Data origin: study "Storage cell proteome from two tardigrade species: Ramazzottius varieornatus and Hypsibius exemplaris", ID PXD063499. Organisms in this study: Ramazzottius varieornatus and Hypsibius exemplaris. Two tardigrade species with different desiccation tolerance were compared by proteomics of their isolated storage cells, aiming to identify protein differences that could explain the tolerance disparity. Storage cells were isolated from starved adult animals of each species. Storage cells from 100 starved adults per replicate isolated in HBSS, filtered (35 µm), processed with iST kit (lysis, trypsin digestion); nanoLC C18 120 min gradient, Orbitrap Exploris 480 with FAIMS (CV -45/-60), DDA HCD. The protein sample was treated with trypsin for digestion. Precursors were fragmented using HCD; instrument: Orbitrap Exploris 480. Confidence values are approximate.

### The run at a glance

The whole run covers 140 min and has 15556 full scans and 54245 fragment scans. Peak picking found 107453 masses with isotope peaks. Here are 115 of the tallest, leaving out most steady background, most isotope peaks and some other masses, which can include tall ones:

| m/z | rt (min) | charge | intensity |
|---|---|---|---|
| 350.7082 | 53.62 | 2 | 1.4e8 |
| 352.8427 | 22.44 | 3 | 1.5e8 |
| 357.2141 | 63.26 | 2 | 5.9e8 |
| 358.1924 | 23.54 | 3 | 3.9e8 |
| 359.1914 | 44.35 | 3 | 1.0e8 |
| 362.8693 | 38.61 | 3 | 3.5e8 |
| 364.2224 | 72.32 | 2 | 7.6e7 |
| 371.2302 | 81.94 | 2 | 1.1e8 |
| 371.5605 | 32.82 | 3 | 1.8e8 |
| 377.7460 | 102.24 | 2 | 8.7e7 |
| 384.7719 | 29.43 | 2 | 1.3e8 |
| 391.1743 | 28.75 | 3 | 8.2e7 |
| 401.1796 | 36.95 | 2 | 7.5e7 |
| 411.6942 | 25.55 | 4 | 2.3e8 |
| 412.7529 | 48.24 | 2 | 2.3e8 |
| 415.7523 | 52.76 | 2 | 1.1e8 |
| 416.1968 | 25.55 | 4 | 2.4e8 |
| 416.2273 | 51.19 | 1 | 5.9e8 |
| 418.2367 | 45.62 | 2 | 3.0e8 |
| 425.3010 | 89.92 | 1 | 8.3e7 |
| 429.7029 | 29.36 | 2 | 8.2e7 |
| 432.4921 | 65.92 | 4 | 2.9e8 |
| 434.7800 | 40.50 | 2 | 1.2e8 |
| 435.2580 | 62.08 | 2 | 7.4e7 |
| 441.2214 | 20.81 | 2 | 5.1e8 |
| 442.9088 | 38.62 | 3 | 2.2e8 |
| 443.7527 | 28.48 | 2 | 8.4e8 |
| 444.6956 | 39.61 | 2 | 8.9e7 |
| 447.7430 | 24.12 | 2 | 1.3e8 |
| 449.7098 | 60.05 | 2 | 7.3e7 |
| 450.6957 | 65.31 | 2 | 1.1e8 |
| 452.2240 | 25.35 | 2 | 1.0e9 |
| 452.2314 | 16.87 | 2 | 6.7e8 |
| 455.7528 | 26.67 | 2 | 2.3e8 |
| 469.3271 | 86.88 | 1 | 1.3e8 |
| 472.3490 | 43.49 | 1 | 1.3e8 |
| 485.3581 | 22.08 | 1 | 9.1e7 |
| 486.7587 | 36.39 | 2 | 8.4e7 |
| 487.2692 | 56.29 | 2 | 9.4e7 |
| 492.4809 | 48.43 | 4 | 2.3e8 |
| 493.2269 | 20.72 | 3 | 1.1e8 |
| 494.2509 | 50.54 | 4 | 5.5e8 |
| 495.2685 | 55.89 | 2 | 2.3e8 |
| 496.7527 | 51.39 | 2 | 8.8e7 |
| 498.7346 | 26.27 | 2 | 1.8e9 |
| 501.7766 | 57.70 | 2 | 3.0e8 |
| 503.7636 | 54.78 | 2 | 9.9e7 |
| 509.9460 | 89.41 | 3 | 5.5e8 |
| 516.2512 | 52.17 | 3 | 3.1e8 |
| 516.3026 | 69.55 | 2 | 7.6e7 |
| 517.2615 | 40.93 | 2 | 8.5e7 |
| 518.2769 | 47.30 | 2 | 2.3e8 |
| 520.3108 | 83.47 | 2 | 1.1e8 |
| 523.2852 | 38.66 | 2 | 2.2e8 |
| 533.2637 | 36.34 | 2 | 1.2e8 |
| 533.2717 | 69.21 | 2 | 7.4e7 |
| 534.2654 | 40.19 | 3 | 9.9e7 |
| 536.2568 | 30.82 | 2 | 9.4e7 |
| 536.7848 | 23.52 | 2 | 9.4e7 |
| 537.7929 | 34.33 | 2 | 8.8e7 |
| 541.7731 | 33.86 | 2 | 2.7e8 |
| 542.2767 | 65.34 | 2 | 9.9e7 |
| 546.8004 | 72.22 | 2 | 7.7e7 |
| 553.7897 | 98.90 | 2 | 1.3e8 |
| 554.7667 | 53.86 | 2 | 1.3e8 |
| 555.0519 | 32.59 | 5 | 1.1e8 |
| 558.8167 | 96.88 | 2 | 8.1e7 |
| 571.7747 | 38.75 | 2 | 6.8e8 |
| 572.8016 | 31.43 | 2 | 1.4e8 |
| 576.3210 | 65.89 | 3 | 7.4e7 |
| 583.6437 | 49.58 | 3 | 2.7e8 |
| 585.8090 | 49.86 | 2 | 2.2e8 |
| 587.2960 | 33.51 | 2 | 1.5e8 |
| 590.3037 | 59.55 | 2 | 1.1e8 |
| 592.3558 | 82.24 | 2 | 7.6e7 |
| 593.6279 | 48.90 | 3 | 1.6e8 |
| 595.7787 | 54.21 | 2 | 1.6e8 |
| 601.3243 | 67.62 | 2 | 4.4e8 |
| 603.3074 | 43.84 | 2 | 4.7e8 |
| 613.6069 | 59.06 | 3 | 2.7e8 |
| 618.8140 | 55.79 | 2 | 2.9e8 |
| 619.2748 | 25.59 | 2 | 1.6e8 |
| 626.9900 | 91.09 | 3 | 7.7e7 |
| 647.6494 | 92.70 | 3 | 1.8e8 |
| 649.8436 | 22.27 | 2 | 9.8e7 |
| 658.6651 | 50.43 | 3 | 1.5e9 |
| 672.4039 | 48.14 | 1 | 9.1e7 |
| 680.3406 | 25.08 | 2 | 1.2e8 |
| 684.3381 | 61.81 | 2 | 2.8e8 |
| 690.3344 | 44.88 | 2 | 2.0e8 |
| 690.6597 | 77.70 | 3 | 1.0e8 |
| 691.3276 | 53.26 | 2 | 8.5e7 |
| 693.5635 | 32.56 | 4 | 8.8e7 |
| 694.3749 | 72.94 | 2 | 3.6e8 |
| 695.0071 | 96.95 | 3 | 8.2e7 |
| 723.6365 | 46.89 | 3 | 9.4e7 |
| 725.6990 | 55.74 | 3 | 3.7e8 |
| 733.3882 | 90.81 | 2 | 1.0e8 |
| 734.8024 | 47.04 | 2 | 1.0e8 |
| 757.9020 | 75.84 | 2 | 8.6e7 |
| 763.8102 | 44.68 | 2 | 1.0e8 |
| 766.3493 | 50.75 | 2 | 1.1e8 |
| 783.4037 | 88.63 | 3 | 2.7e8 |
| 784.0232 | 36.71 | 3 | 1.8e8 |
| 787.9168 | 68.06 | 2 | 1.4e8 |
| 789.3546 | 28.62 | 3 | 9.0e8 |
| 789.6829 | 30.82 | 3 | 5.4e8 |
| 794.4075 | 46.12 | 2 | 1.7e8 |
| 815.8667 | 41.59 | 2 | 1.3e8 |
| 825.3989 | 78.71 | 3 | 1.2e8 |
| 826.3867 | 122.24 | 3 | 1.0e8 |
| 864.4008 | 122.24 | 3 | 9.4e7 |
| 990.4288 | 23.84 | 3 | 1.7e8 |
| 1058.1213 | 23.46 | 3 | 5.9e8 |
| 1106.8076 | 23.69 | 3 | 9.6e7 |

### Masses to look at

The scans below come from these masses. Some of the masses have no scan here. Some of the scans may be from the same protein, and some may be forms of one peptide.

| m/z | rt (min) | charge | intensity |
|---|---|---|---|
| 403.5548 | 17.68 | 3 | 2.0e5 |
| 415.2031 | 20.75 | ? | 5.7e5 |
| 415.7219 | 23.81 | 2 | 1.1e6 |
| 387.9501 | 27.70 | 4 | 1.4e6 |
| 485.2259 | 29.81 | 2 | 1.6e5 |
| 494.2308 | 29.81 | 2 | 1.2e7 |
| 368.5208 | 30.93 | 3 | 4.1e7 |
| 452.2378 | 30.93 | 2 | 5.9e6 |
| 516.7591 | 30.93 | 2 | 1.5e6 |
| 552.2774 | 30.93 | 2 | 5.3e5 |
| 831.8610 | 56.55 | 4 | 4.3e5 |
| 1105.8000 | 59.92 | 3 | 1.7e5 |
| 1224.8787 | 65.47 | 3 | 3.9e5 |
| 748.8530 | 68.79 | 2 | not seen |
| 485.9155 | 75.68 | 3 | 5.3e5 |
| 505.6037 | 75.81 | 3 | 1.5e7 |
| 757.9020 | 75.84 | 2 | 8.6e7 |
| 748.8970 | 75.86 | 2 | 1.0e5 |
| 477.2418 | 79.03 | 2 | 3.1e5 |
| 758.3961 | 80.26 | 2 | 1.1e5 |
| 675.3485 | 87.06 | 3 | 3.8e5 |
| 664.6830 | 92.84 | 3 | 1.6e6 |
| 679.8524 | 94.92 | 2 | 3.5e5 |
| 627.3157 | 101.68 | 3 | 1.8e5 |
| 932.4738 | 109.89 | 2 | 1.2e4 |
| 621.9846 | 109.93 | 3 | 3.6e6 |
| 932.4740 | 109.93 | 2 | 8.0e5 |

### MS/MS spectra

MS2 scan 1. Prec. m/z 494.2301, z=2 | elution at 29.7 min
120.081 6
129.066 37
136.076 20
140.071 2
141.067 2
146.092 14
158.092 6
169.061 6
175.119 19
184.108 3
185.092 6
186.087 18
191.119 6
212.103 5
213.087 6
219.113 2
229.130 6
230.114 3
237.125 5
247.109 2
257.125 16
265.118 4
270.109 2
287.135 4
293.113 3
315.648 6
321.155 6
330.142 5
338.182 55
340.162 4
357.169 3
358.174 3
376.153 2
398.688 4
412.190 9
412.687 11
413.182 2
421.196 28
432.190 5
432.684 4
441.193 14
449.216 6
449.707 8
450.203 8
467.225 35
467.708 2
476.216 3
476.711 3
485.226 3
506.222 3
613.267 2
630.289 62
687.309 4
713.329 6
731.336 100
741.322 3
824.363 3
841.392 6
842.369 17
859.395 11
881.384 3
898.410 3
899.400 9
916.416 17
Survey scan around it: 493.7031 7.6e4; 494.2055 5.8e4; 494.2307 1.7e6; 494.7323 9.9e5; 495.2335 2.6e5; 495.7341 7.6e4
Rank 1: AGQTYEYR [0.99]
From: Vitellogenin domain-containing protein (RvY_01091-1, A0A1D1UL60)
Assigned peaks:
120.081 6 ?
129.066 37 b2+
136.076 20 imm(Y)
140.071 2 ?
141.067 2 ?
146.092 14 ?
158.092 6 y1-NH3+
169.061 6 ?
175.119 19 y1+
184.108 3 ?
185.092 6 ?
186.087 18 int. GQ
191.119 6 ?
212.103 5 int. QT-H2O
213.087 6 ?
219.113 2 ?
229.130 6 a3+
230.114 3 int. QT
237.125 5 int. TY-CO
247.109 2 int. TY-H2O
257.125 16 b3+
265.118 4 int. TY
270.109 2 ?
287.135 4 int. GQT
293.113 3 int. YE
315.648 6 y4++
321.155 6 y2-NH3+
330.142 5 ?
338.182 55 y2+
340.162 4 b4-H2O+
357.169 3 y5-H2O++
358.174 3 b4+
376.153 2 ?
398.688 4 ?
412.190 9 ?
412.687 11 ?
413.182 2 ?
421.196 28 y6-H2O++
432.190 5 ?
432.684 4 ?
441.193 14 ?
449.216 6 y3-H2O+
449.707 8 y7-H2O++
450.203 8 y3-NH3+
467.225 35 y3+
467.708 2 ?
476.216 3 ?
476.711 3 ?
485.226 3 precursor-H2O++
506.222 3 ?
613.267 2 y4-NH3+
630.289 62 y4+
687.309 4 ?
713.329 6 y5-H2O+
731.336 100 y5+
741.322 3 ?
824.363 3 ?
841.392 6 y6-H2O+
842.369 17 y6-NH3+
859.395 11 y6+
881.384 3 ?
898.410 3 y7-H2O+
899.400 9 ?
916.416 17 y7+

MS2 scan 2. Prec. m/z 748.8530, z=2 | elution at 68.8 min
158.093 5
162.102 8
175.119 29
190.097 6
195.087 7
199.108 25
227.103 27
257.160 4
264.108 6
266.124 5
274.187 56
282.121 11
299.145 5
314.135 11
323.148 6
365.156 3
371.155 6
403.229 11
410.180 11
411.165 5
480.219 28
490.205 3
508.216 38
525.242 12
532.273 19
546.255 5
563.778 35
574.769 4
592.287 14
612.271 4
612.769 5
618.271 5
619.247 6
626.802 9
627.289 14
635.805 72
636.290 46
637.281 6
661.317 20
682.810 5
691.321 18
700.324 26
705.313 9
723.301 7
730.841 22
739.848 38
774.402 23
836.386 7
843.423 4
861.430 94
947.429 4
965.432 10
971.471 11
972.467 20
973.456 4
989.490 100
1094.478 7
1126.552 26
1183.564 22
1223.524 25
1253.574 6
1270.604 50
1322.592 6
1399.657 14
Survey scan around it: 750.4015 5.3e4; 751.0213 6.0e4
Rank 1: PESGHQSLEEEVR [0.99]
From: Vitellogenin domain-containing protein (RvY_01091-1, A0A1D1UL60)
Assigned peaks:
158.093 5 y1-NH3+
162.102 8 ?
175.119 29 y1+
190.097 6 ?
195.087 7 int. GH
199.108 25 a2+
227.103 27 b2+
257.160 4 y2-NH3+
264.108 6 int. SGH-H2O
266.124 5 int. HQ
274.187 56 y2+
282.121 11 int. SGH
299.145 5 ?
314.135 11 b3+
323.148 6 int. GHQ
365.156 3 ?
371.155 6 b4+
403.229 11 y3+
410.180 11 b8-NH3++
411.165 5 int. ESGH
480.219 28 a5+
490.205 3 b5-H2O+
508.216 38 b5+
525.242 12 ?
532.273 19 y4+
546.255 5 ?
563.778 35 y9++
574.769 4 ?
592.287 14 y10++
612.271 4 b11++
612.769 5 b11++ M+1
618.271 5 b6-H2O+
619.247 6 b6-NH3+
626.802 9 y11-H2O++
627.289 14 y11-NH3++
635.805 72 y11++
636.290 46 ?
637.281 6 ?
661.317 20 y5+
682.810 5 ?
691.321 18 y12-H2O++
700.324 26 y12++
705.313 9 ?
723.301 7 b7+
730.841 22 ?
739.848 38 precursor-H2O++
774.402 23 y6+
836.386 7 b8+
843.423 4 y7-H2O+
861.430 94 y7+
947.429 4 b9-H2O+
965.432 10 b9+
971.471 11 y8-H2O+
972.467 20 y8-NH3+
973.456 4 ?
989.490 100 y8+
1094.478 7 b10+
1126.552 26 y9+
1183.564 22 y10+
1223.524 25 b11+
1253.574 6 y11-NH3+
1270.604 50 y11+
1322.592 6 b12+
1399.657 14 y12+

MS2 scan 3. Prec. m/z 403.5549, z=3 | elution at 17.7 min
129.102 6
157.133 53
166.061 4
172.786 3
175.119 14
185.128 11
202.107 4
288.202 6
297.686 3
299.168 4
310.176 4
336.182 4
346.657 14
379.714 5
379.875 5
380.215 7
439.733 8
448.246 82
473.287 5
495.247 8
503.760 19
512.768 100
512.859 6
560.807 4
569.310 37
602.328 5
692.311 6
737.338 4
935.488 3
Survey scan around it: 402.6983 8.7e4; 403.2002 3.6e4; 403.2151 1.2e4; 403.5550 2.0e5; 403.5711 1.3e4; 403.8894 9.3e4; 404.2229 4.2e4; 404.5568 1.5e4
Rank 1: ALEHREANLR [0.99]
From: Vitellogenin domain-containing protein (RvY_01091-1, A0A1D1UL60)
Assigned peaks:
129.102 6 ?
157.133 53 a2+
166.061 4 ?
172.786 3 ?
175.119 14 y1+
185.128 11 b2+
202.107 4 ?
288.202 6 y2+
297.686 3 ?
299.168 4 y7+++
310.176 4 ?
336.182 4 ?
346.657 14 ?
379.714 5 y6++
379.875 5 y9+++
380.215 7 ?
439.733 8 y7-NH3++
448.246 82 y7++
473.287 5 y4+
495.247 8 ?
503.760 19 y8-H2O++
512.768 100 y8++
512.859 6 ?
560.807 4 ?
569.310 37 y9++
602.328 5 y5+
692.311 6 ?
737.338 4 ?
935.488 3 ?

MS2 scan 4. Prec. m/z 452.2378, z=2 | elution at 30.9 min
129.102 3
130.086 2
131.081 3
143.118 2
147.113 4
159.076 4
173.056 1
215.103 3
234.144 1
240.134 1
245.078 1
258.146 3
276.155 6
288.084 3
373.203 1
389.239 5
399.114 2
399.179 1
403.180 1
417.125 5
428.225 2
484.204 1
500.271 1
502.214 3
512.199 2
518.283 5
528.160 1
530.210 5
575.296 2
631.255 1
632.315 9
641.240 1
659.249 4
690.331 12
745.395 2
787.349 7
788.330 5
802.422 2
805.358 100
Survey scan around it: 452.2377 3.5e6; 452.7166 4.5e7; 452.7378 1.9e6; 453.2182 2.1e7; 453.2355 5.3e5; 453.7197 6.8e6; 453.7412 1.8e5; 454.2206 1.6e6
Rank 1: TGLGFGHSK [0.90]
From: Vitellogenin domain-containing protein (RvY_01091-1, A0A1D1UL60)
Assigned peaks:
129.102 3 y1-H2O+
130.086 2 y1-NH3+
131.081 3 a2+
143.118 2 ?
147.113 4 y1+
159.076 4 b2+
173.056 1 ?
215.103 3 ?
234.144 1 y2+
240.134 1 ?
245.078 1 ?
258.146 3 ?
276.155 6 ?
288.084 3 ?
373.203 1 y7++
389.239 5 ?
399.114 2 ?
399.179 1 ?
403.180 1 ?
417.125 5 ?
428.225 2 y4+
484.204 1 ?
500.271 1 ?
502.214 3 ?
512.199 2 ?
518.283 5 ?
528.160 1 ?
530.210 5 ?
575.296 2 y5+
631.255 1 ?
632.315 9 y6+
641.240 1 ?
659.249 4 ?
690.331 12 ?
745.395 2 y7+
787.349 7 ?
788.330 5 ?
802.422 2 y8+
805.358 100 ?

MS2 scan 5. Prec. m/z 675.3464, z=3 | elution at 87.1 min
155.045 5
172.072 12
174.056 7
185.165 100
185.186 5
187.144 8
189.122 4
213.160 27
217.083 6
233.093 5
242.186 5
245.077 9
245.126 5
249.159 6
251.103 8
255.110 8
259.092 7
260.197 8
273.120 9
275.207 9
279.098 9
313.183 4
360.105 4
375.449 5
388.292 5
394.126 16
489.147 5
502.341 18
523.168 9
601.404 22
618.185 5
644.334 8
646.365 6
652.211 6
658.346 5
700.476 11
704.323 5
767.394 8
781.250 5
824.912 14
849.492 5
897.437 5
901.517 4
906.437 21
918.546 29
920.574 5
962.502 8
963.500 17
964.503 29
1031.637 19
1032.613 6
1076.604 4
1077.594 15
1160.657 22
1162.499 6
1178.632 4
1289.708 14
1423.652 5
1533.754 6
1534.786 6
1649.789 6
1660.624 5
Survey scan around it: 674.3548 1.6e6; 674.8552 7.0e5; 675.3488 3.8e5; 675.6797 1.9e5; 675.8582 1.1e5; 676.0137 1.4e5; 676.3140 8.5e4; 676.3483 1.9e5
Rank 1: VIYDDEEEIW[Dioxidation]VVNLKK [0.90]
From: Vitellogenin domain-containing protein (RvY_01091-1, A0A1D1UL60)
Assigned peaks:
155.045 5 ?
172.072 12 ?
174.056 7 ?
185.165 100 a2+
185.186 5 ?
187.144 8 ?
189.122 4 ?
213.160 27 b2+
217.083 6 int. DE-CO
233.093 5 ?
242.186 5 int. LK
245.077 9 int. DE
245.126 5 ?
249.159 6 ?
251.103 8 int. YD-CO
255.110 8 ?
259.092 7 int. EE
260.197 8 ?
273.120 9 ?
275.207 9 y2+
279.098 9 int. YD
313.183 4 ?
360.105 4 int. DDE
375.449 5 ?
388.292 5 y3+
394.126 16 int. YDD
489.147 5 int. DDEE
502.341 18 y4+
523.168 9 int. YDDE
601.404 22 y5+
618.185 5 ?
644.334 8 ?
646.365 6 ?
652.211 6 ?
658.346 5 ?
700.476 11 y6+
704.323 5 ?
767.394 8 y12++
781.250 5 ?
824.912 14 y13++
849.492 5 ?
897.437 5 y14-H2O++
901.517 4 y7-NH3+
906.437 21 y14++
918.546 29 y7+
920.574 5 ?
962.502 8 ?
963.500 17 ?
964.503 29 ?
1031.637 19 y8+
1032.613 6 ?
1076.604 4 ?
1077.594 15 ?
1160.657 22 y9+
1162.499 6 ?
1178.632 4 ?
1289.708 14 y10+
1423.652 5 b11+
1533.754 6 y12+
1534.786 6 ?
1649.789 6 ?
1660.624 5 ?

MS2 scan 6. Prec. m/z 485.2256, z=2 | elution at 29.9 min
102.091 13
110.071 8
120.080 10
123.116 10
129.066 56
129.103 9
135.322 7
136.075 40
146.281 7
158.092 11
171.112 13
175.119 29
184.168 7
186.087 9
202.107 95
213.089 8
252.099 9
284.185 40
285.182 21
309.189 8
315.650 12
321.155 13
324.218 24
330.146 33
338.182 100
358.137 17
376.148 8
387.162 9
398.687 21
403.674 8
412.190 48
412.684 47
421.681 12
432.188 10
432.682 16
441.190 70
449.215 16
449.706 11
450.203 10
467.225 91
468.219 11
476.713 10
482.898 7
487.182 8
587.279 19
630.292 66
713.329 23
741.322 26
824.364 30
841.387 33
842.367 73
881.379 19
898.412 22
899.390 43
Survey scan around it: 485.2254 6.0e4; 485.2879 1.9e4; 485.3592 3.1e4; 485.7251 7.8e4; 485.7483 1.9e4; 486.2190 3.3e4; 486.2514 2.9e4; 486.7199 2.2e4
Relative to scan 1, this peptide measures about 18.01 Da lighter. Shared peaks include scan 1's b2+, y1+, y2+, y3+, y4+ and y4++. Moved by the same mass: scan 1's y5+ to 713.329, y6+ to 841.387, y7+ to 898.412.
Rank 1: AGQT[Dehydrated]YEYR [0.90]
From: Vitellogenin domain-containing protein (RvY_01091-1, A0A1D1UL60)
Assigned peaks:
102.091 13 ?
110.071 8 ?
120.080 10 ?
123.116 10 ?
129.066 56 b2+
129.103 9 ?
135.322 7 ?
136.075 40 imm(Y)
146.281 7 ?
158.092 11 y1-NH3+
171.112 13 ?
175.119 29 y1+
184.168 7 ?
186.087 9 int. GQ
202.107 95 ?
213.089 8 ?
252.099 9 ?
284.185 40 ?
285.182 21 ?
309.189 8 ?
315.650 12 y4++
321.155 13 y2-NH3+
324.218 24 ?
330.146 33 ?
338.182 100 y2+
358.137 17 ?
376.148 8 int. T[Dehydrated]YE
387.162 9 ?
398.687 21 ?
403.674 8 ?
412.190 48 y6-H2O++
412.684 47 y6-NH3++
421.681 12 ?
432.188 10 int. GQT[Dehydrated]Y
432.682 16 ?
441.190 70 y7-NH3++
449.215 16 y3-H2O+
449.706 11 y7++
450.203 10 y3-NH3+
467.225 91 y3+
468.219 11 ?
476.713 10 precursor-NH3++
482.898 7 ?
487.182 8 ?
587.279 19 ?
630.292 66 y4+
713.329 23 y5+
741.322 26 ?
824.364 30 y6-NH3+
841.387 33 y6+
842.367 73 ?
881.379 19 y7-NH3+
898.412 22 y7+
899.390 43 ?

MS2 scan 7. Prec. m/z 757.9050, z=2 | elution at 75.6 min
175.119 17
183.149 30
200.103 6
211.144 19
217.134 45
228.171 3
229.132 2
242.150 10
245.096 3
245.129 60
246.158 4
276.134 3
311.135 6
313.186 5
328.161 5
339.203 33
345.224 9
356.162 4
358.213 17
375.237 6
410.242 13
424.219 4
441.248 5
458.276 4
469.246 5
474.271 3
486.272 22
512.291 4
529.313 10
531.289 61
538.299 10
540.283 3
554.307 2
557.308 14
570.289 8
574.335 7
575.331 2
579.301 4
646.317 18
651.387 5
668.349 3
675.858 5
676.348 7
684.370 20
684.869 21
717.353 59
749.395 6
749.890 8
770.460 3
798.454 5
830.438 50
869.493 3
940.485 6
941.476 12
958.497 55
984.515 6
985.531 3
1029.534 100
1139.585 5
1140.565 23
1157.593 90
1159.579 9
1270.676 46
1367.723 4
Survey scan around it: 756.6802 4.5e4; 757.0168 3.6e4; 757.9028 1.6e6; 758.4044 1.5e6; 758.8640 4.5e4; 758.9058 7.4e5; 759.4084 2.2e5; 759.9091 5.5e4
Rank 1: FPIQAQIADGEVAR [0.99]
From: Vitellogenin domain-containing protein (RvY_01091-1, A0A1D1UL60)
Assigned peaks:
175.119 17 y1+
183.149 30 int. PI-CO
200.103 6 int. QA
211.144 19 int. PI
217.134 45 a2+
228.171 3 ?
229.132 2 y2-NH3+
242.150 10 int. IQ
245.096 3 ?
245.129 60 b2+
246.158 4 y2+
276.134 3 ?
311.135 6 ?
313.186 5 int. IQA
328.161 5 int. QAQ
339.203 33 int. PIQ
345.224 9 y3+
356.162 4 ?
358.213 17 b3+
375.237 6 ?
410.242 13 int. PIQA
424.219 4 ?
441.248 5 int. IQAQ
458.276 4 a4+
469.246 5 b4-NH3+
474.271 3 y4+
486.272 22 b4+
512.291 4 ?
529.313 10 a5+
531.289 61 y5+
538.299 10 int. PIQAQ
540.283 3 b5-NH3+
554.307 2 ?
557.308 14 b5+
570.289 8 y11-H2O++
574.335 7 ?
575.331 2 ?
579.301 4 y11++
646.317 18 y6+
651.387 5 int. PIQAQI
668.349 3 ?
675.858 5 y13-NH3++
676.348 7 ?
684.370 20 y13++
684.869 21 y13++ M+1
717.353 59 y7+
749.395 6 precursor-NH3++
749.890 8 precursor-NH3++ M+1
770.460 3 a7+
798.454 5 b7+
830.438 50 y8+
869.493 3 b8+
940.485 6 y9-H2O+
941.476 12 y9-NH3+
958.497 55 y9+
984.515 6 b9+
985.531 3 ?
1029.534 100 y10+
1139.585 5 y11-H2O+
1140.565 23 y11-NH3+
1157.593 90 y11+
1159.579 9 ?
1270.676 46 y12+
1367.723 4 y13+

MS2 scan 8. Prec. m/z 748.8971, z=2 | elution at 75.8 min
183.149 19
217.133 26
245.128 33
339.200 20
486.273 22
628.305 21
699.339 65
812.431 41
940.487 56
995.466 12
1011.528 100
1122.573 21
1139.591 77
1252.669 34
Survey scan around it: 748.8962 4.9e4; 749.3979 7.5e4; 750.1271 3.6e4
Rank 1: FPIQAQIADGE[Dehydrated]VAR [0.45] or FPIQAQIAD[Dehydrated]GEVAR [0.40]
From: Vitellogenin domain-containing protein (RvY_01091-1, A0A1D1UL60)
Assigned peaks for the first candidate:
183.149 19 ?
217.133 26 a2+
245.128 33 b2+
339.200 20 ?
486.273 22 b4+
628.305 21 y6+
699.339 65 y7+
812.431 41 y8+
940.487 56 y9+
995.466 12 ?
1011.528 100 y10+
1122.573 21 y11-NH3+
1139.591 77 y11+
1252.669 34 y12+

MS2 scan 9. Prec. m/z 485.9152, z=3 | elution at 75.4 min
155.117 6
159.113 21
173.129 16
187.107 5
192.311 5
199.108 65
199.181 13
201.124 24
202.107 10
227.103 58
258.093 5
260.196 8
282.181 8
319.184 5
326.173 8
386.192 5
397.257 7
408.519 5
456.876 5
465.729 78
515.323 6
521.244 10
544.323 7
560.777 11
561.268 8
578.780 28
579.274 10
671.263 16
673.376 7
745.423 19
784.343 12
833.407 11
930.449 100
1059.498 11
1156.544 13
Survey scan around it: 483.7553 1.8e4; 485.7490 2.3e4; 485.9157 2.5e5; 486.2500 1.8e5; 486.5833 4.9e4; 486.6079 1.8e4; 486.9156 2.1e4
Rank 1: LSVPEPC[Carbamidomethyl]EFHLK [0.99]
From: Vitellogenin domain-containing protein (RvY_01091-1, A0A1D1UL60)
Assigned peaks:
155.117 6 ?
159.113 21 int. SV-CO
173.129 16 a2+
187.107 5 int. SV
192.311 5 ?
199.108 65 int. PE-CO
199.181 13 ?
201.124 24 b2+
202.107 10 ?
227.103 58 int. PE
258.093 5 int. PC[Carbamidomethyl]
260.196 8 y2+
282.181 8 b3-H2O+
319.184 5 ?
326.173 8 int. VPE
386.192 5 ?
397.257 7 y3+
408.519 5 ?
456.876 5 ?
465.729 78 y7++
515.323 6 ?
521.244 10 y8-H2O++
544.323 7 y4+
560.777 11 ?
561.268 8 ?
578.780 28 y9++
579.274 10 ?
671.263 16 int. PC[Carbamidomethyl]EFH
673.376 7 y5+
745.423 19 ?
784.343 12 int. PC[Carbamidomethyl]EFHL
833.407 11 y6+
930.449 100 y7+
1059.498 11 b9+
1156.544 13 y9+

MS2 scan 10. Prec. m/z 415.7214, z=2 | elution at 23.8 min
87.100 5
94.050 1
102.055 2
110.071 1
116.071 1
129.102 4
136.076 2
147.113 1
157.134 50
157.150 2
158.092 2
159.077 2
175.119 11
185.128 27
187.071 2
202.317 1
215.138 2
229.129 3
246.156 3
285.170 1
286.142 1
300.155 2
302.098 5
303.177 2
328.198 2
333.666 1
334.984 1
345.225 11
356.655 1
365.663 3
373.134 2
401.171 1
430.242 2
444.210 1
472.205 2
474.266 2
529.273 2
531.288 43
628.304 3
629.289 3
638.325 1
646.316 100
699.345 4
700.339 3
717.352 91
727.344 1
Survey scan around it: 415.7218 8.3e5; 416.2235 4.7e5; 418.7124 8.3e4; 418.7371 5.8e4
Against scan 7, this peptide measures about 684.37 Da lighter. The peaks in common include scan 7's y1+, y2+, y3+, y4+, y5+, y6+ and y7+. Moved by the same mass: scan 7's b8+ to 185.128 (b2+ here), b9+ to 300.155 (b3+ here).
Rank 1: IADGEVAR [0.99]
From: Vitellogenin domain-containing protein (RvY_01091-1, A0A1D1UL60)
Assigned peaks:
87.100 5 ?
94.050 1 ?
102.055 2 imm(E)
110.071 1 ?
116.071 1 ?
129.102 4 ?
136.076 2 ?
147.113 1 ?
157.134 50 a2+
157.150 2 ?
158.092 2 y1-NH3+
159.077 2 int. AD-CO
175.119 11 y1+
185.128 27 b2+
187.071 2 int. AD
202.317 1 ?
215.138 2 ?
229.129 3 y2-NH3+
246.156 3 y2+
285.170 1 ?
286.142 1 int. GEV
300.155 2 b3+
302.098 5 int. DGE
303.177 2 ?
328.198 2 y3-NH3+
333.666 1 ?
334.984 1 ?
345.225 11 y3+
356.655 1 ?
365.663 3 ?
373.134 2 int. ADGE
401.171 1 ?
430.242 2 ?
444.210 1 ?
472.205 2 ?
474.266 2 y4+
529.273 2 ?
531.288 43 y5+
628.304 3 y6-H2O+
629.289 3 y6-NH3+
638.325 1 ?
646.316 100 y6+
699.345 4 y7-H2O+
700.339 3 ?
717.352 91 y7+
727.344 1 ?

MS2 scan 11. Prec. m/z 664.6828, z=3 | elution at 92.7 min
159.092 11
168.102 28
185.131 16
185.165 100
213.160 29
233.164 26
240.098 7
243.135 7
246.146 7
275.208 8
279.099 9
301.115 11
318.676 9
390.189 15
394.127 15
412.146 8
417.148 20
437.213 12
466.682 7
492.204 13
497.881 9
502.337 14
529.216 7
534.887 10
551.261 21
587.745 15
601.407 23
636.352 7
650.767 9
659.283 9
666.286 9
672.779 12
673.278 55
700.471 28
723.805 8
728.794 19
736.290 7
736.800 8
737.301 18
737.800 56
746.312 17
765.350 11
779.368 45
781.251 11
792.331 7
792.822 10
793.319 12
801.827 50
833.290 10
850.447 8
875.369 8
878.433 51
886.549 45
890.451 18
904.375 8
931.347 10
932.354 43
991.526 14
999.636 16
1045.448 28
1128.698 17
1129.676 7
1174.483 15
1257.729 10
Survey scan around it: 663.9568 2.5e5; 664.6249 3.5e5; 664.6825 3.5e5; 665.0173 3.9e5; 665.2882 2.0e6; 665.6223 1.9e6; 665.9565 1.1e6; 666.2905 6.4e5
Against scan 5, this peptide measures about 31.99 Da lighter. The peaks in common include scan 5's b2+, y2+, y4+, y5+ and y6+. Shifted by that mass, divided by the ion's charge: that scan's y7+ to 886.549, y8+ to 999.636, y10+ to 1257.729, y14++ to 890.451.
Rank 1: VIYDDEEEIWVVNLKK [0.99]
From: Vitellogenin domain-containing protein (RvY_01091-1, A0A1D1UL60)
Assigned peaks:
159.092 11 imm(W)
168.102 28 ?
185.131 16 ?
185.165 100 a2+
213.160 29 b2+
233.164 26 ?
240.098 7 ?
243.135 7 ?
246.146 7 ?
275.208 8 y2+
279.099 9 ?
301.115 11 ?
318.676 9 ?
390.189 15 ?
394.127 15 int. YDD
412.146 8 ?
417.148 20 ?
437.213 12 ?
466.682 7 ?
492.204 13 ?
497.881 9 ?
502.337 14 y4+
529.216 7 ?
534.887 10 ?
551.261 21 ?
587.745 15 ?
601.407 23 y5+
636.352 7 ?
650.767 9 ?
659.283 9 ?
666.286 9 ?
672.779 12 ?
673.278 55 ?
700.471 28 y6+
723.805 8 ?
728.794 19 ?
736.290 7 ?
736.800 8 ?
737.301 18 ?
737.800 56 ?
746.312 17 ?
765.350 11 ?
779.368 45 ?
781.251 11 ?
792.331 7 ?
792.822 10 ?
793.319 12 ?
801.827 50 ?
833.290 10 ?
850.447 8 ?
875.369 8 ?
878.433 51 ?
886.549 45 y7+
890.451 18 y14++
904.375 8 ?
931.347 10 ?
932.354 43 ?
991.526 14 ?
999.636 16 y8+
1045.448 28 ?
1128.698 17 y9+
1129.676 7 ?
1174.483 15 ?
1257.729 10 y10+

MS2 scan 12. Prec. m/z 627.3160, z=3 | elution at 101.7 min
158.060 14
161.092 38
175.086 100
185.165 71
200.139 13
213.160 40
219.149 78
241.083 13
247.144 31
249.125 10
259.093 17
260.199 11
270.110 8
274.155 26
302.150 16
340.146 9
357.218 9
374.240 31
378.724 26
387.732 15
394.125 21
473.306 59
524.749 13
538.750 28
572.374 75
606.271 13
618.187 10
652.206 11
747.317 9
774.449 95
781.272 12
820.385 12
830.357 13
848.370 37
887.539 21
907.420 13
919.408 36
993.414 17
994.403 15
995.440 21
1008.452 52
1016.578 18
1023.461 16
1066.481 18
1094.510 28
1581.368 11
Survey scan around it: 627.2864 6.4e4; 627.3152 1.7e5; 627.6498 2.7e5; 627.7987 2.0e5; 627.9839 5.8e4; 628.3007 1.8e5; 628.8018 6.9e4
Relative to scan 11, the neutral mass is about 112.10 Da lighter. The peaks in common include that scan's b2+. Moved by the same mass: that scan's y7+ to 774.449 (y6+ here), y8+ to 887.539 (y7+ here), y9+ to 1016.578 (y8+ here).
Rank 1: VIYDDEEEIW[Oxidation]VVNLK [0.90]
From: Vitellogenin domain-containing protein (RvY_01091-1, A0A1D1UL60)
Assigned peaks:
158.060 14 ?
161.092 38 ?
175.086 100 ?
185.165 71 a2+
200.139 13 ?
213.160 40 b2+
219.149 78 ?
241.083 13 ?
247.144 31 ?
249.125 10 ?
259.093 17 ?
260.199 11 y2+
270.110 8 ?
274.155 26 ?
302.150 16 ?
340.146 9 ?
357.218 9 y3-NH3+
374.240 31 y3+
378.724 26 ?
387.732 15 y6++
394.125 21 int. YDD
473.306 59 y4+
524.749 13 ?
538.750 28 ?
572.374 75 y5+
606.271 13 b5+
618.187 10 ?
652.206 11 ?
747.317 9 ?
774.449 95 y6+
781.272 12 ?
820.385 12 ?
830.357 13 ?
848.370 37 ?
887.539 21 y7+
907.420 13 ?
919.408 36 ?
993.414 17 b8+
994.403 15 ?
995.440 21 ?
1008.452 52 ?
1016.578 18 y8+
1023.461 16 ?
1066.481 18 ?
1094.510 28 ?
1581.368 11 ?

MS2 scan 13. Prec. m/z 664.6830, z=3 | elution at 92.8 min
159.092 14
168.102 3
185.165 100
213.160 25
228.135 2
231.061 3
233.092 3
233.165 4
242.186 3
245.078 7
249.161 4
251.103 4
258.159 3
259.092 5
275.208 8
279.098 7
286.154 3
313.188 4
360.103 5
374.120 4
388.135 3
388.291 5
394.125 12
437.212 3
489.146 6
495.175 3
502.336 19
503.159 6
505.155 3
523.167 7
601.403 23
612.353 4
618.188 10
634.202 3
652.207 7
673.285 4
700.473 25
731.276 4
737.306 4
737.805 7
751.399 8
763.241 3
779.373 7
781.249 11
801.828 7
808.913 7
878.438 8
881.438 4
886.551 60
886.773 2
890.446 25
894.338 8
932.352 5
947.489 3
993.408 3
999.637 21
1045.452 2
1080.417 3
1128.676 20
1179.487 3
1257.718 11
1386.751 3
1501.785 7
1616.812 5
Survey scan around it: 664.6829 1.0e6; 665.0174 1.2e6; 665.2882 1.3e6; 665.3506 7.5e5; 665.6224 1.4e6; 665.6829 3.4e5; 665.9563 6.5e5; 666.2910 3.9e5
The same precursor as scan 11 and at about the same time. The peaks in common include that scan's y4+, y5+, y6+, y7+, y8+, y9+, y10+ and y14++.
Rank 1: VIYDDEEEIWVVNLKK [0.99]
From: Vitellogenin domain-containing protein (RvY_01091-1, A0A1D1UL60)
Assigned peaks:
159.092 14 imm(W)
168.102 3 ?
185.165 100 a2+
213.160 25 b2+
228.135 2 int. NL
231.061 3 int. DD
233.092 3 ?
233.165 4 ?
242.186 3 int. LK
245.078 7 int. DE
249.161 4 ?
251.103 4 int. YD-CO
258.159 3 int. WV-CO
259.092 5 int. EE
275.208 8 y2+
279.098 7 int. YD
286.154 3 int. WV
313.188 4 int. VVN
360.103 5 int. DDE
374.120 4 int. DEE
388.135 3 int. EEE
388.291 5 y3+
394.125 12 int. YDD
437.212 3 ?
489.146 6 int. DDEE
495.175 3 ?
502.336 19 y4+
503.159 6 int. DEEE
505.155 3 ?
523.167 7 int. YDDE
601.403 23 y5+
612.353 4 ?
618.188 10 ?
634.202 3 ?
652.207 7 ?
673.285 4 ?
700.473 25 y6+
731.276 4 ?
737.306 4 ?
737.805 7 ?
751.399 8 y12++
763.241 3 ?
779.373 7 ?
781.249 11 ?
801.828 7 ?
808.913 7 y13++
878.438 8 ?
881.438 4 y14-H2O++
886.551 60 y7+
886.773 2 ?
890.446 25 y14++
894.338 8 ?
932.352 5 ?
947.489 3 ?
993.408 3 b8+
999.637 21 y8+
1045.452 2 ?
1080.417 3 ?
1128.676 20 y9+
1179.487 3 ?
1257.718 11 y10+
1386.751 3 y11+
1501.785 7 y12+
1616.812 5 y13+

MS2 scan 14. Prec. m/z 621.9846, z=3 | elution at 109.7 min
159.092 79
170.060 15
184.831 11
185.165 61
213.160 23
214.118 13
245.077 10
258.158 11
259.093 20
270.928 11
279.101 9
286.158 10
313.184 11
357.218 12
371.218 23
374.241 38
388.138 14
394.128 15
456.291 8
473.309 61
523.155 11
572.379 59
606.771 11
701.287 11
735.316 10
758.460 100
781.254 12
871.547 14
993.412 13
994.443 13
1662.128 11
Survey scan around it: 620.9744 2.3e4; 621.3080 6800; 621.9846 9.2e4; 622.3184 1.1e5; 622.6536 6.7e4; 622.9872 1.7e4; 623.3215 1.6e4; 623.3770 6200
Compared with scan 12, this peptide measures about 15.99 Da lighter. Shared peaks include scan 12's b2+, b8+, y3+, y4+ and y5+. Moved by the same mass: that scan's y6+ to 758.460, y7+ to 871.547.
Rank 1: VIYDDEEEIWVVNLK [0.99]
From: Vitellogenin domain-containing protein (RvY_01091-1, A0A1D1UL60)
Assigned peaks:
159.092 79 imm(W)
170.060 15 ?
184.831 11 ?
185.165 61 a2+
213.160 23 b2+
214.118 13 int. VN
245.077 10 int. DE
258.158 11 ?
259.093 20 int. EE
270.928 11 ?
279.101 9 ?
286.158 10 int. WV
313.184 11 ?
357.218 12 y3-NH3+
371.218 23 y6-NH3++
374.241 38 y3+
388.138 14 int. EEE
394.128 15 int. YDD
456.291 8 y4-NH3+
473.309 61 y4+
523.155 11 ?
572.379 59 y5+
606.771 11 ?
701.287 11 ?
735.316 10 b6+
758.460 100 y6+
781.254 12 ?
871.547 14 y7+
993.412 13 b8+
994.443 13 ?
1662.128 11 ?

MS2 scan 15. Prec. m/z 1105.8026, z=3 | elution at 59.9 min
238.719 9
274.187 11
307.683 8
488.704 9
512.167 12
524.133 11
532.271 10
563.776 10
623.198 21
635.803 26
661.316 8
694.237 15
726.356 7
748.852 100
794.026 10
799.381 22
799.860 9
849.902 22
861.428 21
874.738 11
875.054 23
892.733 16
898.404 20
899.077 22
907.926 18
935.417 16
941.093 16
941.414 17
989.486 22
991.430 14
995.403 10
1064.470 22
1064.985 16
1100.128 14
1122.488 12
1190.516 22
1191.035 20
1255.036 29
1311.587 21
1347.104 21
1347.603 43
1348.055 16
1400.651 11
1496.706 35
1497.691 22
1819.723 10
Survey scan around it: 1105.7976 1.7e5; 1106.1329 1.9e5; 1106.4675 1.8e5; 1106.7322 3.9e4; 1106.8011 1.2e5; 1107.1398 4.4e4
Compared with scan 2, this peptide measures about 1818.69 Da heavier. The peaks in common include scan 2's y2+, y4+, y5+, y7+, y8+, y9++ and y11++.
Rank 1: VEDC[Trioxidation]QALEHDGQEDTTPESGHQSLEEEVR [0.85]
From: Vitellogenin domain-containing protein (RvY_01091-1, A0A1D1UL60)
Assigned peaks:
238.719 9 ?
274.187 11 y2+
307.683 8 ?
488.704 9 ?
512.167 12 ?
524.133 11 int. EDC[Trioxidation]Q
532.271 10 y4+
563.776 10 y9++
623.198 21 b5+
635.803 26 y11++
661.316 8 y5+
694.237 15 b6+
726.356 7 ?
748.852 100 y13++
794.026 10 ?
799.381 22 y14++
799.860 9 ?
849.902 22 y15++
861.428 21 y7+
874.738 11 ?
875.054 23 ?
892.733 16 ?
898.404 20 y16-H2O++
899.077 22 ?
907.926 18 ?
935.417 16 ?
941.093 16 ?
941.414 17 ?
989.486 22 y8+
991.430 14 ?
995.403 10 ?
1064.470 22 y19++
1064.985 16 ?
1100.128 14 precursor-NH3+++
1122.488 12 ?
1190.516 22 y21++
1191.035 20 ?
1255.036 29 y22++
1311.587 21 y23++
1347.104 21 y24++
1347.603 43 y24++ M+1
1348.055 16 ?
1400.651 11 ?
1496.706 35 y13+
1497.691 22 ?
1819.723 10 b16+

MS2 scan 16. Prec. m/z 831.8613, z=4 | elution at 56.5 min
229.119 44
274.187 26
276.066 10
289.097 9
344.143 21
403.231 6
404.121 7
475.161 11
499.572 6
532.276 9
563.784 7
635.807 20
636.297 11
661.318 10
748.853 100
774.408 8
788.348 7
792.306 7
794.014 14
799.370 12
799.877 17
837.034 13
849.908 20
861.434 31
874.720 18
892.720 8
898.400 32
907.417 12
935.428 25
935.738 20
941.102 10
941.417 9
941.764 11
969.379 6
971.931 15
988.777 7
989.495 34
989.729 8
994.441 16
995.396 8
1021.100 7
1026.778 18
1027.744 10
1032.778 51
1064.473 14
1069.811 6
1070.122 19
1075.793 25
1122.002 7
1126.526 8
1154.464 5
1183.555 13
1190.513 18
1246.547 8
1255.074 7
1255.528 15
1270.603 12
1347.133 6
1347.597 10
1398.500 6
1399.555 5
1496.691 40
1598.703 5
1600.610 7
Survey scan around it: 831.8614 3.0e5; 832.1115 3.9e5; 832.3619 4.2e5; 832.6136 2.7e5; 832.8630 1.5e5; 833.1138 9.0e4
Relative to scan 15, this peptide measures about 9.03 Da heavier. Shared peaks include scan 15's y9++, y11++, y13+, y13++, y14++, y15++, y19++ and y21++.
Rank 1: VEDC[Carbamidomethyl]QALEHDGQEDTTPESGHQSLEEEVR [0.99]
From: Vitellogenin domain-containing protein (RvY_01091-1, A0A1D1UL60)
Assigned peaks:
229.119 44 b2+
274.187 26 y2+
276.066 10 int. DC[Carbamidomethyl]
289.097 9 int. C[Carbamidomethyl]Q
344.143 21 b3+
403.231 6 y3+
404.121 7 ?
475.161 11 int. DC[Carbamidomethyl]QA
499.572 6 y13+++
532.276 9 y4+
563.784 7 y9++
635.807 20 y11++
636.297 11 ?
661.318 10 y5+
748.853 100 y13++
774.408 8 y6+
788.348 7 ?
792.306 7 ?
794.014 14 y21+++
799.370 12 y14++
799.877 17 y14++ M+1
837.034 13 y22+++
849.908 20 y15++
861.434 31 y7+
874.720 18 y23+++
892.720 8 ?
898.400 32 y24+++
907.417 12 y16++
935.428 25 ?
935.738 20 ?
941.102 10 y25+++
941.417 9 ?
941.764 11 ?
969.379 6 ?
971.931 15 y17++
988.777 7 ?
989.495 34 y8+
989.729 8 ?
994.441 16 y26+++
995.396 8 ?
1021.100 7 ?
1026.778 18 ?
1027.744 10 ?
1032.778 51 y27+++
1064.473 14 y19++
1069.811 6 ?
1070.122 19 ?
1075.793 25 y28+++
1122.002 7 y20++
1126.526 8 y9+
1154.464 5 ?
1183.555 13 y10+
1190.513 18 y21++
1246.547 8 y22-NH3++
1255.074 7 ?
1255.528 15 ?
1270.603 12 y11+
1347.133 6 ?
1347.597 10 ?
1398.500 6 ?
1399.555 5 ?
1496.691 40 y13+
1598.703 5 ?
1600.610 7 ?

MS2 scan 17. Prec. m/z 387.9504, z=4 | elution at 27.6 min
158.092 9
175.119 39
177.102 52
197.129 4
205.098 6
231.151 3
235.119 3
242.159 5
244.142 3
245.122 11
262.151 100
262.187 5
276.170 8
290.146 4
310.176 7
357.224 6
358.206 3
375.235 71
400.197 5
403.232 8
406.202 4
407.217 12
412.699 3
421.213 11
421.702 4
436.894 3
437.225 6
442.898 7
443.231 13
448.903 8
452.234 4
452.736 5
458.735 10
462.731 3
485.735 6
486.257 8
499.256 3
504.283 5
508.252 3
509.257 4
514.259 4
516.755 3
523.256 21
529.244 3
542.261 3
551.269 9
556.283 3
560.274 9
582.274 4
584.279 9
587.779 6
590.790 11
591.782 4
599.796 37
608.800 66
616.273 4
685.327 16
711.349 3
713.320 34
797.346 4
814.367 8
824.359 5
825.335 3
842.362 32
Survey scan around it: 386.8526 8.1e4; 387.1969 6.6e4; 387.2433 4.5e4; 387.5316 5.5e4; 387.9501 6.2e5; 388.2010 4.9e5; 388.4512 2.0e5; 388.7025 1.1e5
Rank 1: GFKPSERNEELSR [0.99]
From: Vitellogenin domain-containing protein (RvY_01091-1, A0A1D1UL60)
Assigned peaks:
158.092 9 y1-NH3+
175.119 39 y1+
177.102 52 a2+
197.129 4 ?
205.098 6 b2+
231.151 3 ?
235.119 3 ?
242.159 5 ?
244.142 3 y2-H2O+
245.122 11 y2-NH3+
262.151 100 y2+
262.187 5 ?
276.170 8 int. FK
290.146 4 ?
310.176 7 ?
357.224 6 y3-H2O+
358.206 3 y3-NH3+
375.235 71 y3+
400.197 5 int. ERN
403.232 8 ?
406.202 4 y10+++
407.217 12 ?
412.699 3 ?
421.213 11 ?
421.702 4 ?
436.894 3 ?
437.225 6 ?
442.898 7 ?
443.231 13 y7-H2O++
448.903 8 y11+++
452.234 4 y7++
452.736 5 y7++ M+1
458.735 10 b8++
462.731 3 ?
485.735 6 ?
486.257 8 ?
499.256 3 ?
504.283 5 y4+
508.252 3 ?
509.257 4 ?
514.259 4 ?
516.755 3 y8++
523.256 21 b9++
529.244 3 ?
542.261 3 ?
551.269 9 y9-H2O++
556.283 3 ?
560.274 9 y9++
582.274 4 ?
584.279 9 int. PSERN
587.779 6 b10++
590.790 11 ?
591.782 4 ?
599.796 37 y10-H2O++
608.800 66 y10++
616.273 4 ?
685.327 16 ?
711.349 3 ?
713.320 34 int. PSERNE
797.346 4 ?
814.367 8 ?
824.359 5 ?
825.335 3 ?
842.362 32 ?

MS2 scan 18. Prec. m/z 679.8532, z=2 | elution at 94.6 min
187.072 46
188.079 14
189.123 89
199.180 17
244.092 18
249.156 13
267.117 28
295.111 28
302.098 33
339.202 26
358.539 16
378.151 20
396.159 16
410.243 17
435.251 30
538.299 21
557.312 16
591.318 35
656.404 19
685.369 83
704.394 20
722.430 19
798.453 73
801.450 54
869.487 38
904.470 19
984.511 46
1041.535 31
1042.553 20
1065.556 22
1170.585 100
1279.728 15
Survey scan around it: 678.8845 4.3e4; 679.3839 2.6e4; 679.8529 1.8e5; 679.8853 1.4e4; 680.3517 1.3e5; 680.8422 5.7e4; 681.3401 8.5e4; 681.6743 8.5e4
Compared with scan 7, this peptide measures about 156.10 Da lighter. Shared peaks include that scan's b5+, b7+, b8+ and b9+. Moved by the same mass: scan 7's y3+ to 189.123 (y2+ here).
Rank 1: FPIQAQIADGEVA [0.99]
From: Vitellogenin domain-containing protein (RvY_01091-1, A0A1D1UL60)
Assigned peaks:
187.072 46 int. AD
188.079 14 ?
189.123 89 y2+
199.180 17 ?
244.092 18 int. ADG
249.156 13 ?
267.117 28 ?
295.111 28 ?
302.098 33 int. DGE
339.202 26 int. PIQ
358.539 16 ?
378.151 20 ?
396.159 16 ?
410.243 17 int. PIQA
435.251 30 ?
538.299 21 int. PIQAQ
557.312 16 b5+
591.318 35 ?
656.404 19 ?
685.369 83 b6+
704.394 20 ?
722.430 19 ?
798.453 73 b7+
801.450 54 ?
869.487 38 b8+
904.470 19 ?
984.511 46 b9+
1041.535 31 b10+
1042.553 20 ?
1065.556 22 ?
1170.585 100 b11+
1279.728 15 ?

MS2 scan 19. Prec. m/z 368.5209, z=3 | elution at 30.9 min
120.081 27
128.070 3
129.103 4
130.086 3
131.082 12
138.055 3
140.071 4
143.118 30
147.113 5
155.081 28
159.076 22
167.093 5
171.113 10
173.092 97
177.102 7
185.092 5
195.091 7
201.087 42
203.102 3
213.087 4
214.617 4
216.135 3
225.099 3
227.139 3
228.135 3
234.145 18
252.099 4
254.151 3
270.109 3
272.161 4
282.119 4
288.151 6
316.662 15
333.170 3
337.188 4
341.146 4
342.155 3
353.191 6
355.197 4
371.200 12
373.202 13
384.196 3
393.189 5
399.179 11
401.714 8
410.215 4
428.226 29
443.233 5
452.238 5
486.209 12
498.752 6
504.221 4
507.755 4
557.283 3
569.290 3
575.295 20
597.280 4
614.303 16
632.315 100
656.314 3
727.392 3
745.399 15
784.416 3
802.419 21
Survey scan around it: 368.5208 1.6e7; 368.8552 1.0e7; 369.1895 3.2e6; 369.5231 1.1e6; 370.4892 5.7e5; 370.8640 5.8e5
Against scan 4, this peptide measures about 200.08 Da heavier. The two peak together, so the shorter may have broken off the longer in the ion source. Recurring here: scan 4's y1+, y2+, y4+, y5+, y6+, y7+, y7++ and y8+.
Rank 1: AETGLGFGHSK [0.99]
From: Vitellogenin domain-containing protein (RvY_01091-1, A0A1D1UL60)
Assigned peaks:
120.081 27 imm(F)
128.070 3 ?
129.103 4 y1-H2O+
130.086 3 y1-NH3+
131.082 12 int. TG-CO
138.055 3 ?
140.071 4 ?
143.118 30 int. GL-CO
147.113 5 y1+
155.081 28 ?
159.076 22 int. TG
167.093 5 ?
171.113 10 int. GL
173.092 97 a2+
177.102 7 y3-H2O++
185.092 5 ?
195.091 7 ?
201.087 42 b2+
203.102 3 ?
213.087 4 ?
214.617 4 y4++
216.135 3 y2-H2O+
225.099 3 int. HS
227.139 3 ?
228.135 3 int. GLG
234.145 18 y2+
252.099 4 ?
254.151 3 int. TGL-H2O
270.109 3 ?
272.161 4 int. TGL
282.119 4 int. GHS
288.151 6 y5++
316.662 15 y6++
333.170 3 ?
337.188 4 ?
341.146 4 b4-H2O+
342.155 3 int. FGH
353.191 6 y3-H2O+
355.197 4 ?
371.200 12 y3+
373.202 13 y7++
384.196 3 ?
393.189 5 ?
399.179 11 int. GFGH
401.714 8 y8++
410.215 4 y4-H2O+
428.226 29 y4+
443.233 5 y9-H2O++
452.238 5 y9++
486.209 12 ?
498.752 6 ?
504.221 4 ?
507.755 4 y10-H2O++
557.283 3 y5-H2O+
569.290 3 ?
575.295 20 y5+
597.280 4 ?
614.303 16 y6-H2O+
632.315 100 y6+
656.314 3 ?
727.392 3 y7-H2O+
745.399 15 y7+
784.416 3 y8-H2O+
802.419 21 y8+

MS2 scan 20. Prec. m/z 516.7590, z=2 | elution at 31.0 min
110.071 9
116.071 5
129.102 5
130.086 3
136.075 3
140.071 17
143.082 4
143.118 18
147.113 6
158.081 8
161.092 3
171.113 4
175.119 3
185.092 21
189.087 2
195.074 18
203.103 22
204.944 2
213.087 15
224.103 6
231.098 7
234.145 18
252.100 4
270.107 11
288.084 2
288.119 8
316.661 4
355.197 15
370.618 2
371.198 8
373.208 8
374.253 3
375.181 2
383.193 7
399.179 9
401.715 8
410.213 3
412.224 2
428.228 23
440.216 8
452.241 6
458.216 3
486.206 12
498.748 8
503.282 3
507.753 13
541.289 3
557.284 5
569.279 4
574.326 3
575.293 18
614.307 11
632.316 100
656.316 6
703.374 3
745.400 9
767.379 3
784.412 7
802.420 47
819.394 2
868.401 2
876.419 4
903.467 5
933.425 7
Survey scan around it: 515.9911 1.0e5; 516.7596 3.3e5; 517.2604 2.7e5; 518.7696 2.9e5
Compared with scan 19, the neutral mass is about 71.04 Da lighter. The two peak together, so the shorter may have broken off the longer in the ion source. Recurring here: scan 19's y4+, y5+, y6+, y6++, y7+, y8+, y8++ and y9++.
Rank 1: ETGLGFGHSK [0.99]
From: Vitellogenin domain-containing protein (RvY_01091-1, A0A1D1UL60)
Assigned peaks:
110.071 9 imm(H)
116.071 5 ?
129.102 5 y1-H2O+
130.086 3 y1-NH3+
136.075 3 ?
140.071 17 ?
143.082 4 ?
143.118 18 int. GL-CO
147.113 6 y1+
158.081 8 ?
161.092 3 ?
171.113 4 int. GL
175.119 3 ?
185.092 21 ?
189.087 2 ?
195.074 18 ?
203.103 22 a2+
204.944 2 ?
213.087 15 b2-H2O+
224.103 6 ?
231.098 7 b2+
234.145 18 y2+
252.100 4 ?
270.107 11 b3-H2O+
288.084 2 ?
288.119 8 b3+
316.661 4 y6++
355.197 15 ?
370.618 2 ?
371.198 8 ?
373.208 8 ?
374.253 3 ?
375.181 2 ?
383.193 7 b4-H2O+
399.179 9 int. GFGH
401.715 8 y8++
410.213 3 y4-H2O+
412.224 2 ?
428.228 23 y4+
440.216 8 b5-H2O+
452.241 6 y9++
458.216 3 ?
486.206 12 ?
498.748 8 ?
503.282 3 ?
507.753 13 precursor-H2O++
541.289 3 ?
557.284 5 y5-H2O+
569.279 4 ?
574.326 3 ?
575.293 18 y5+
614.307 11 y6-H2O+
632.316 100 y6+
656.316 6 ?
703.374 3 ?
745.400 9 y7+
767.379 3 ?
784.412 7 y8-H2O+
802.420 47 y8+
819.394 2 ?
868.401 2 b9-H2O+
876.419 4 ?
903.467 5 y9+
933.425 7 ?

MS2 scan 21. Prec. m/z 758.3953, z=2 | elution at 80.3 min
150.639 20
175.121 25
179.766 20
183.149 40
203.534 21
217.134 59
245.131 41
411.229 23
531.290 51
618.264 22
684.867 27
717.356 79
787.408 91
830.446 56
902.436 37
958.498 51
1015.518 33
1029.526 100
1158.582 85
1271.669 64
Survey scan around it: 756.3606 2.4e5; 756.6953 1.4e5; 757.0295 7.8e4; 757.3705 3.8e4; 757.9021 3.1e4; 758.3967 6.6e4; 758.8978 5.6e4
Against scan 7, the neutral mass is about 0.98 Da heavier. Shared peaks include scan 7's b2+, y1+, y5+, y7+, y8+, y9+ and y10+. Shifted by that mass, divided by the ion's charge: that scan's y11+ to 1158.582, y12+ to 1271.669, y13++ to 684.867.
Rank 1: FPIQ[Deamidated]AQIADGEVAR [0.99]
From: Vitellogenin domain-containing protein (RvY_01091-1, A0A1D1UL60)
Assigned peaks:
150.639 20 ?
175.121 25 y1+
179.766 20 ?
183.149 40 ?
203.534 21 ?
217.134 59 a2+
245.131 41 b2+
411.229 23 int. PIQ[Deamidated]A
531.290 51 y5+
618.264 22 ?
684.867 27 y13++
717.356 79 y7+
787.408 91 ?
830.446 56 y8+
902.436 37 ?
958.498 51 y9+
1015.518 33 ?
1029.526 100 y10+
1158.582 85 y11+
1271.669 64 y12+

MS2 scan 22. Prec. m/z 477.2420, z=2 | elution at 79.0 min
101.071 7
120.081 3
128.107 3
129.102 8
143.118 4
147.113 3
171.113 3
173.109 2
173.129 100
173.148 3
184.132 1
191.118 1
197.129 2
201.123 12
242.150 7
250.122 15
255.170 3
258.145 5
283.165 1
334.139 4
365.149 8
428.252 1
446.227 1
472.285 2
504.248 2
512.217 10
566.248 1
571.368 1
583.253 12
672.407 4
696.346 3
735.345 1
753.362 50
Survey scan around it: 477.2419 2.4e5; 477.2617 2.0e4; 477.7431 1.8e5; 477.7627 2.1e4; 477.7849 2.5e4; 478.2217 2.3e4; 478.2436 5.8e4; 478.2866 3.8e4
Rank 1: TVGLAFDCK [0.99]
From: Vitellogenin domain-containing protein (RvY_01091-1, A0A1D1UL60)
Assigned peaks:
101.071 7 ?
120.081 3 imm(F)
128.107 3 ?
129.102 8 y1-H2O+
143.118 4 int. GL-CO
147.113 3 y1+
171.113 3 int. GL
173.109 2 ?
173.129 100 a2+
173.148 3 ?
184.132 1 ?
191.118 1 ?
197.129 2 ?
201.123 12 b2+
242.150 7 int. GLA
250.122 15 y2+
255.170 3 ?
258.145 5 b3+
283.165 1 ?
334.139 4 int. AFD
365.149 8 y3+
428.252 1 ?
446.227 1 ?
472.285 2 ?
504.248 2 ?
512.217 10 y4+
566.248 1 ?
571.368 1 ?
583.253 12 y5+
672.407 4 ?
696.346 3 y6+
735.345 1 y7-H2O+
753.362 50 y7+

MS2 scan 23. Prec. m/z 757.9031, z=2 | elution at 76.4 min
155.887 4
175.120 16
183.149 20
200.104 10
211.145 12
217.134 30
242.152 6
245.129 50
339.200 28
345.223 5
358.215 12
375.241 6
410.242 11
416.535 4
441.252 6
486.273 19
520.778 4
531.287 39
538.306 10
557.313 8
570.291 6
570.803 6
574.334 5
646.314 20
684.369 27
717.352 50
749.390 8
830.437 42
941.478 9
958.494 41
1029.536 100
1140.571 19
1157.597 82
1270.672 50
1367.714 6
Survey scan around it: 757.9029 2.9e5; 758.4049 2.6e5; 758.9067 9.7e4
The same precursor as scan 7. The peaks in common include that scan's y7+, y8+, y9+, y10+, y11+, y12+, y13+ and y13++.
Rank 1: FPIQAQIADGEVAR [0.99]
From: Vitellogenin domain-containing protein (RvY_01091-1, A0A1D1UL60)
Assigned peaks:
155.887 4 ?
175.120 16 y1+
183.149 20 int. PI-CO
200.104 10 int. QA
211.145 12 int. PI
217.134 30 a2+
242.152 6 int. IQ
245.129 50 b2+
339.200 28 int. PIQ
345.223 5 y3+
358.215 12 b3+
375.241 6 ?
410.242 11 int. PIQA
416.535 4 ?
441.252 6 ?
486.273 19 b4+
520.778 4 ?
531.287 39 y5+
538.306 10 ?
557.313 8 b5+
570.291 6 y11-H2O++
570.803 6 ?
574.334 5 ?
646.314 20 y6+
684.369 27 y13++
717.352 50 y7+
749.390 8 precursor-NH3++
830.437 42 y8+
941.478 9 y9-NH3+
958.494 41 y9+
1029.536 100 y10+
1140.571 19 y11-NH3+
1157.597 82 y11+
1270.672 50 y12+
1367.714 6 y13+

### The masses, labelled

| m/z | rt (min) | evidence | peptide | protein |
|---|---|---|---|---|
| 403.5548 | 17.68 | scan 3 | ALEHREANLR | Vitellogenin domain-containing protein (A0A1D1UL60) |
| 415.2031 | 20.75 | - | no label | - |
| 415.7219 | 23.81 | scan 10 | IADGEVAR | Vitellogenin domain-containing protein (A0A1D1UL60) |
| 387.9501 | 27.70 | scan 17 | GFKPSERNEELSR | Vitellogenin domain-containing protein (A0A1D1UL60) |
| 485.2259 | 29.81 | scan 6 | AGQT[Dehydrated]YEYR | Vitellogenin domain-containing protein (A0A1D1UL60) |
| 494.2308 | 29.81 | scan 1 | AGQTYEYR | Vitellogenin domain-containing protein (A0A1D1UL60) |
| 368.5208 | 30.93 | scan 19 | AETGLGFGHSK | Vitellogenin domain-containing protein (A0A1D1UL60) |
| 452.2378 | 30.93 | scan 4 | TGLGFGHSK | Vitellogenin domain-containing protein (A0A1D1UL60) |
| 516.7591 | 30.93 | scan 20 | ETGLGFGHSK | Vitellogenin domain-containing protein (A0A1D1UL60) |
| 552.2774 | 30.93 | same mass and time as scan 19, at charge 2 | AETGLGFGHSK | Vitellogenin domain-containing protein (A0A1D1UL60) |
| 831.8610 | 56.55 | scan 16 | VEDC[Carbamidomethyl]QALEHDGQEDTTPESGHQSLEEEVR | Vitellogenin domain-containing protein (A0A1D1UL60) |
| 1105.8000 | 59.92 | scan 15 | VEDC[Trioxidation]QALEHDGQEDTTPESGHQSLEEEVR | Vitellogenin domain-containing protein (A0A1D1UL60) |
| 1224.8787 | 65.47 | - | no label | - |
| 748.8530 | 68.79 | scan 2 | PESGHQSLEEEVR | Vitellogenin domain-containing protein (A0A1D1UL60) |
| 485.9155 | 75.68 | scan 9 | LSVPEPC[Carbamidomethyl]EFHLK | Vitellogenin domain-containing protein (A0A1D1UL60) |
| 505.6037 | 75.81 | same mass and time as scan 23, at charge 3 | FPIQAQIADGEVAR | Vitellogenin domain-containing protein (A0A1D1UL60) |
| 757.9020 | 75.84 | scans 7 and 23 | FPIQAQIADGEVAR | Vitellogenin domain-containing protein (A0A1D1UL60) |
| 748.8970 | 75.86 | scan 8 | FPIQAQIADGE[Dehydrated]VAR (site uncertain) | Vitellogenin domain-containing protein (A0A1D1UL60) |
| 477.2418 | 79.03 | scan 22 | TVGLAFDCK | Vitellogenin domain-containing protein (A0A1D1UL60) |
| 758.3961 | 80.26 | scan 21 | FPIQ[Deamidated]AQIADGEVAR | Vitellogenin domain-containing protein (A0A1D1UL60) |
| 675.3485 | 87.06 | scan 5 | VIYDDEEEIW[Dioxidation]VVNLKK | Vitellogenin domain-containing protein (A0A1D1UL60) |
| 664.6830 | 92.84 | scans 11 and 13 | VIYDDEEEIWVVNLKK | Vitellogenin domain-containing protein (A0A1D1UL60) |
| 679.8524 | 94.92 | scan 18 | FPIQAQIADGEVA | Vitellogenin domain-containing protein (A0A1D1UL60) |
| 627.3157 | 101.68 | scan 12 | VIYDDEEEIW[Oxidation]VVNLK | Vitellogenin domain-containing protein (A0A1D1UL60) |
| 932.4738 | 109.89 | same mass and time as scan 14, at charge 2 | VIYDDEEEIWVVNLK | Vitellogenin domain-containing protein (A0A1D1UL60) |
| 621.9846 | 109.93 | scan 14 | VIYDDEEEIWVVNLK | Vitellogenin domain-containing protein (A0A1D1UL60) |
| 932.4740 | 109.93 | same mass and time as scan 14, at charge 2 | VIYDDEEEIWVVNLK | Vitellogenin domain-containing protein (A0A1D1UL60) |

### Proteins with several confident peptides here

- Scans 1, 2, 3, 4, 5, 6, 7, 8, 9, 10, 11, 12, 13, 14, 15, 16, 17, 18, 19, 20, 21, 22 and 23: 15 peptides of Vitellogenin domain-containing protein (RvY_01091-1, A0A1D1UL60). These scans cover residues 52-59, 64-83, 86-149 and 154-183 of its 3233 residues.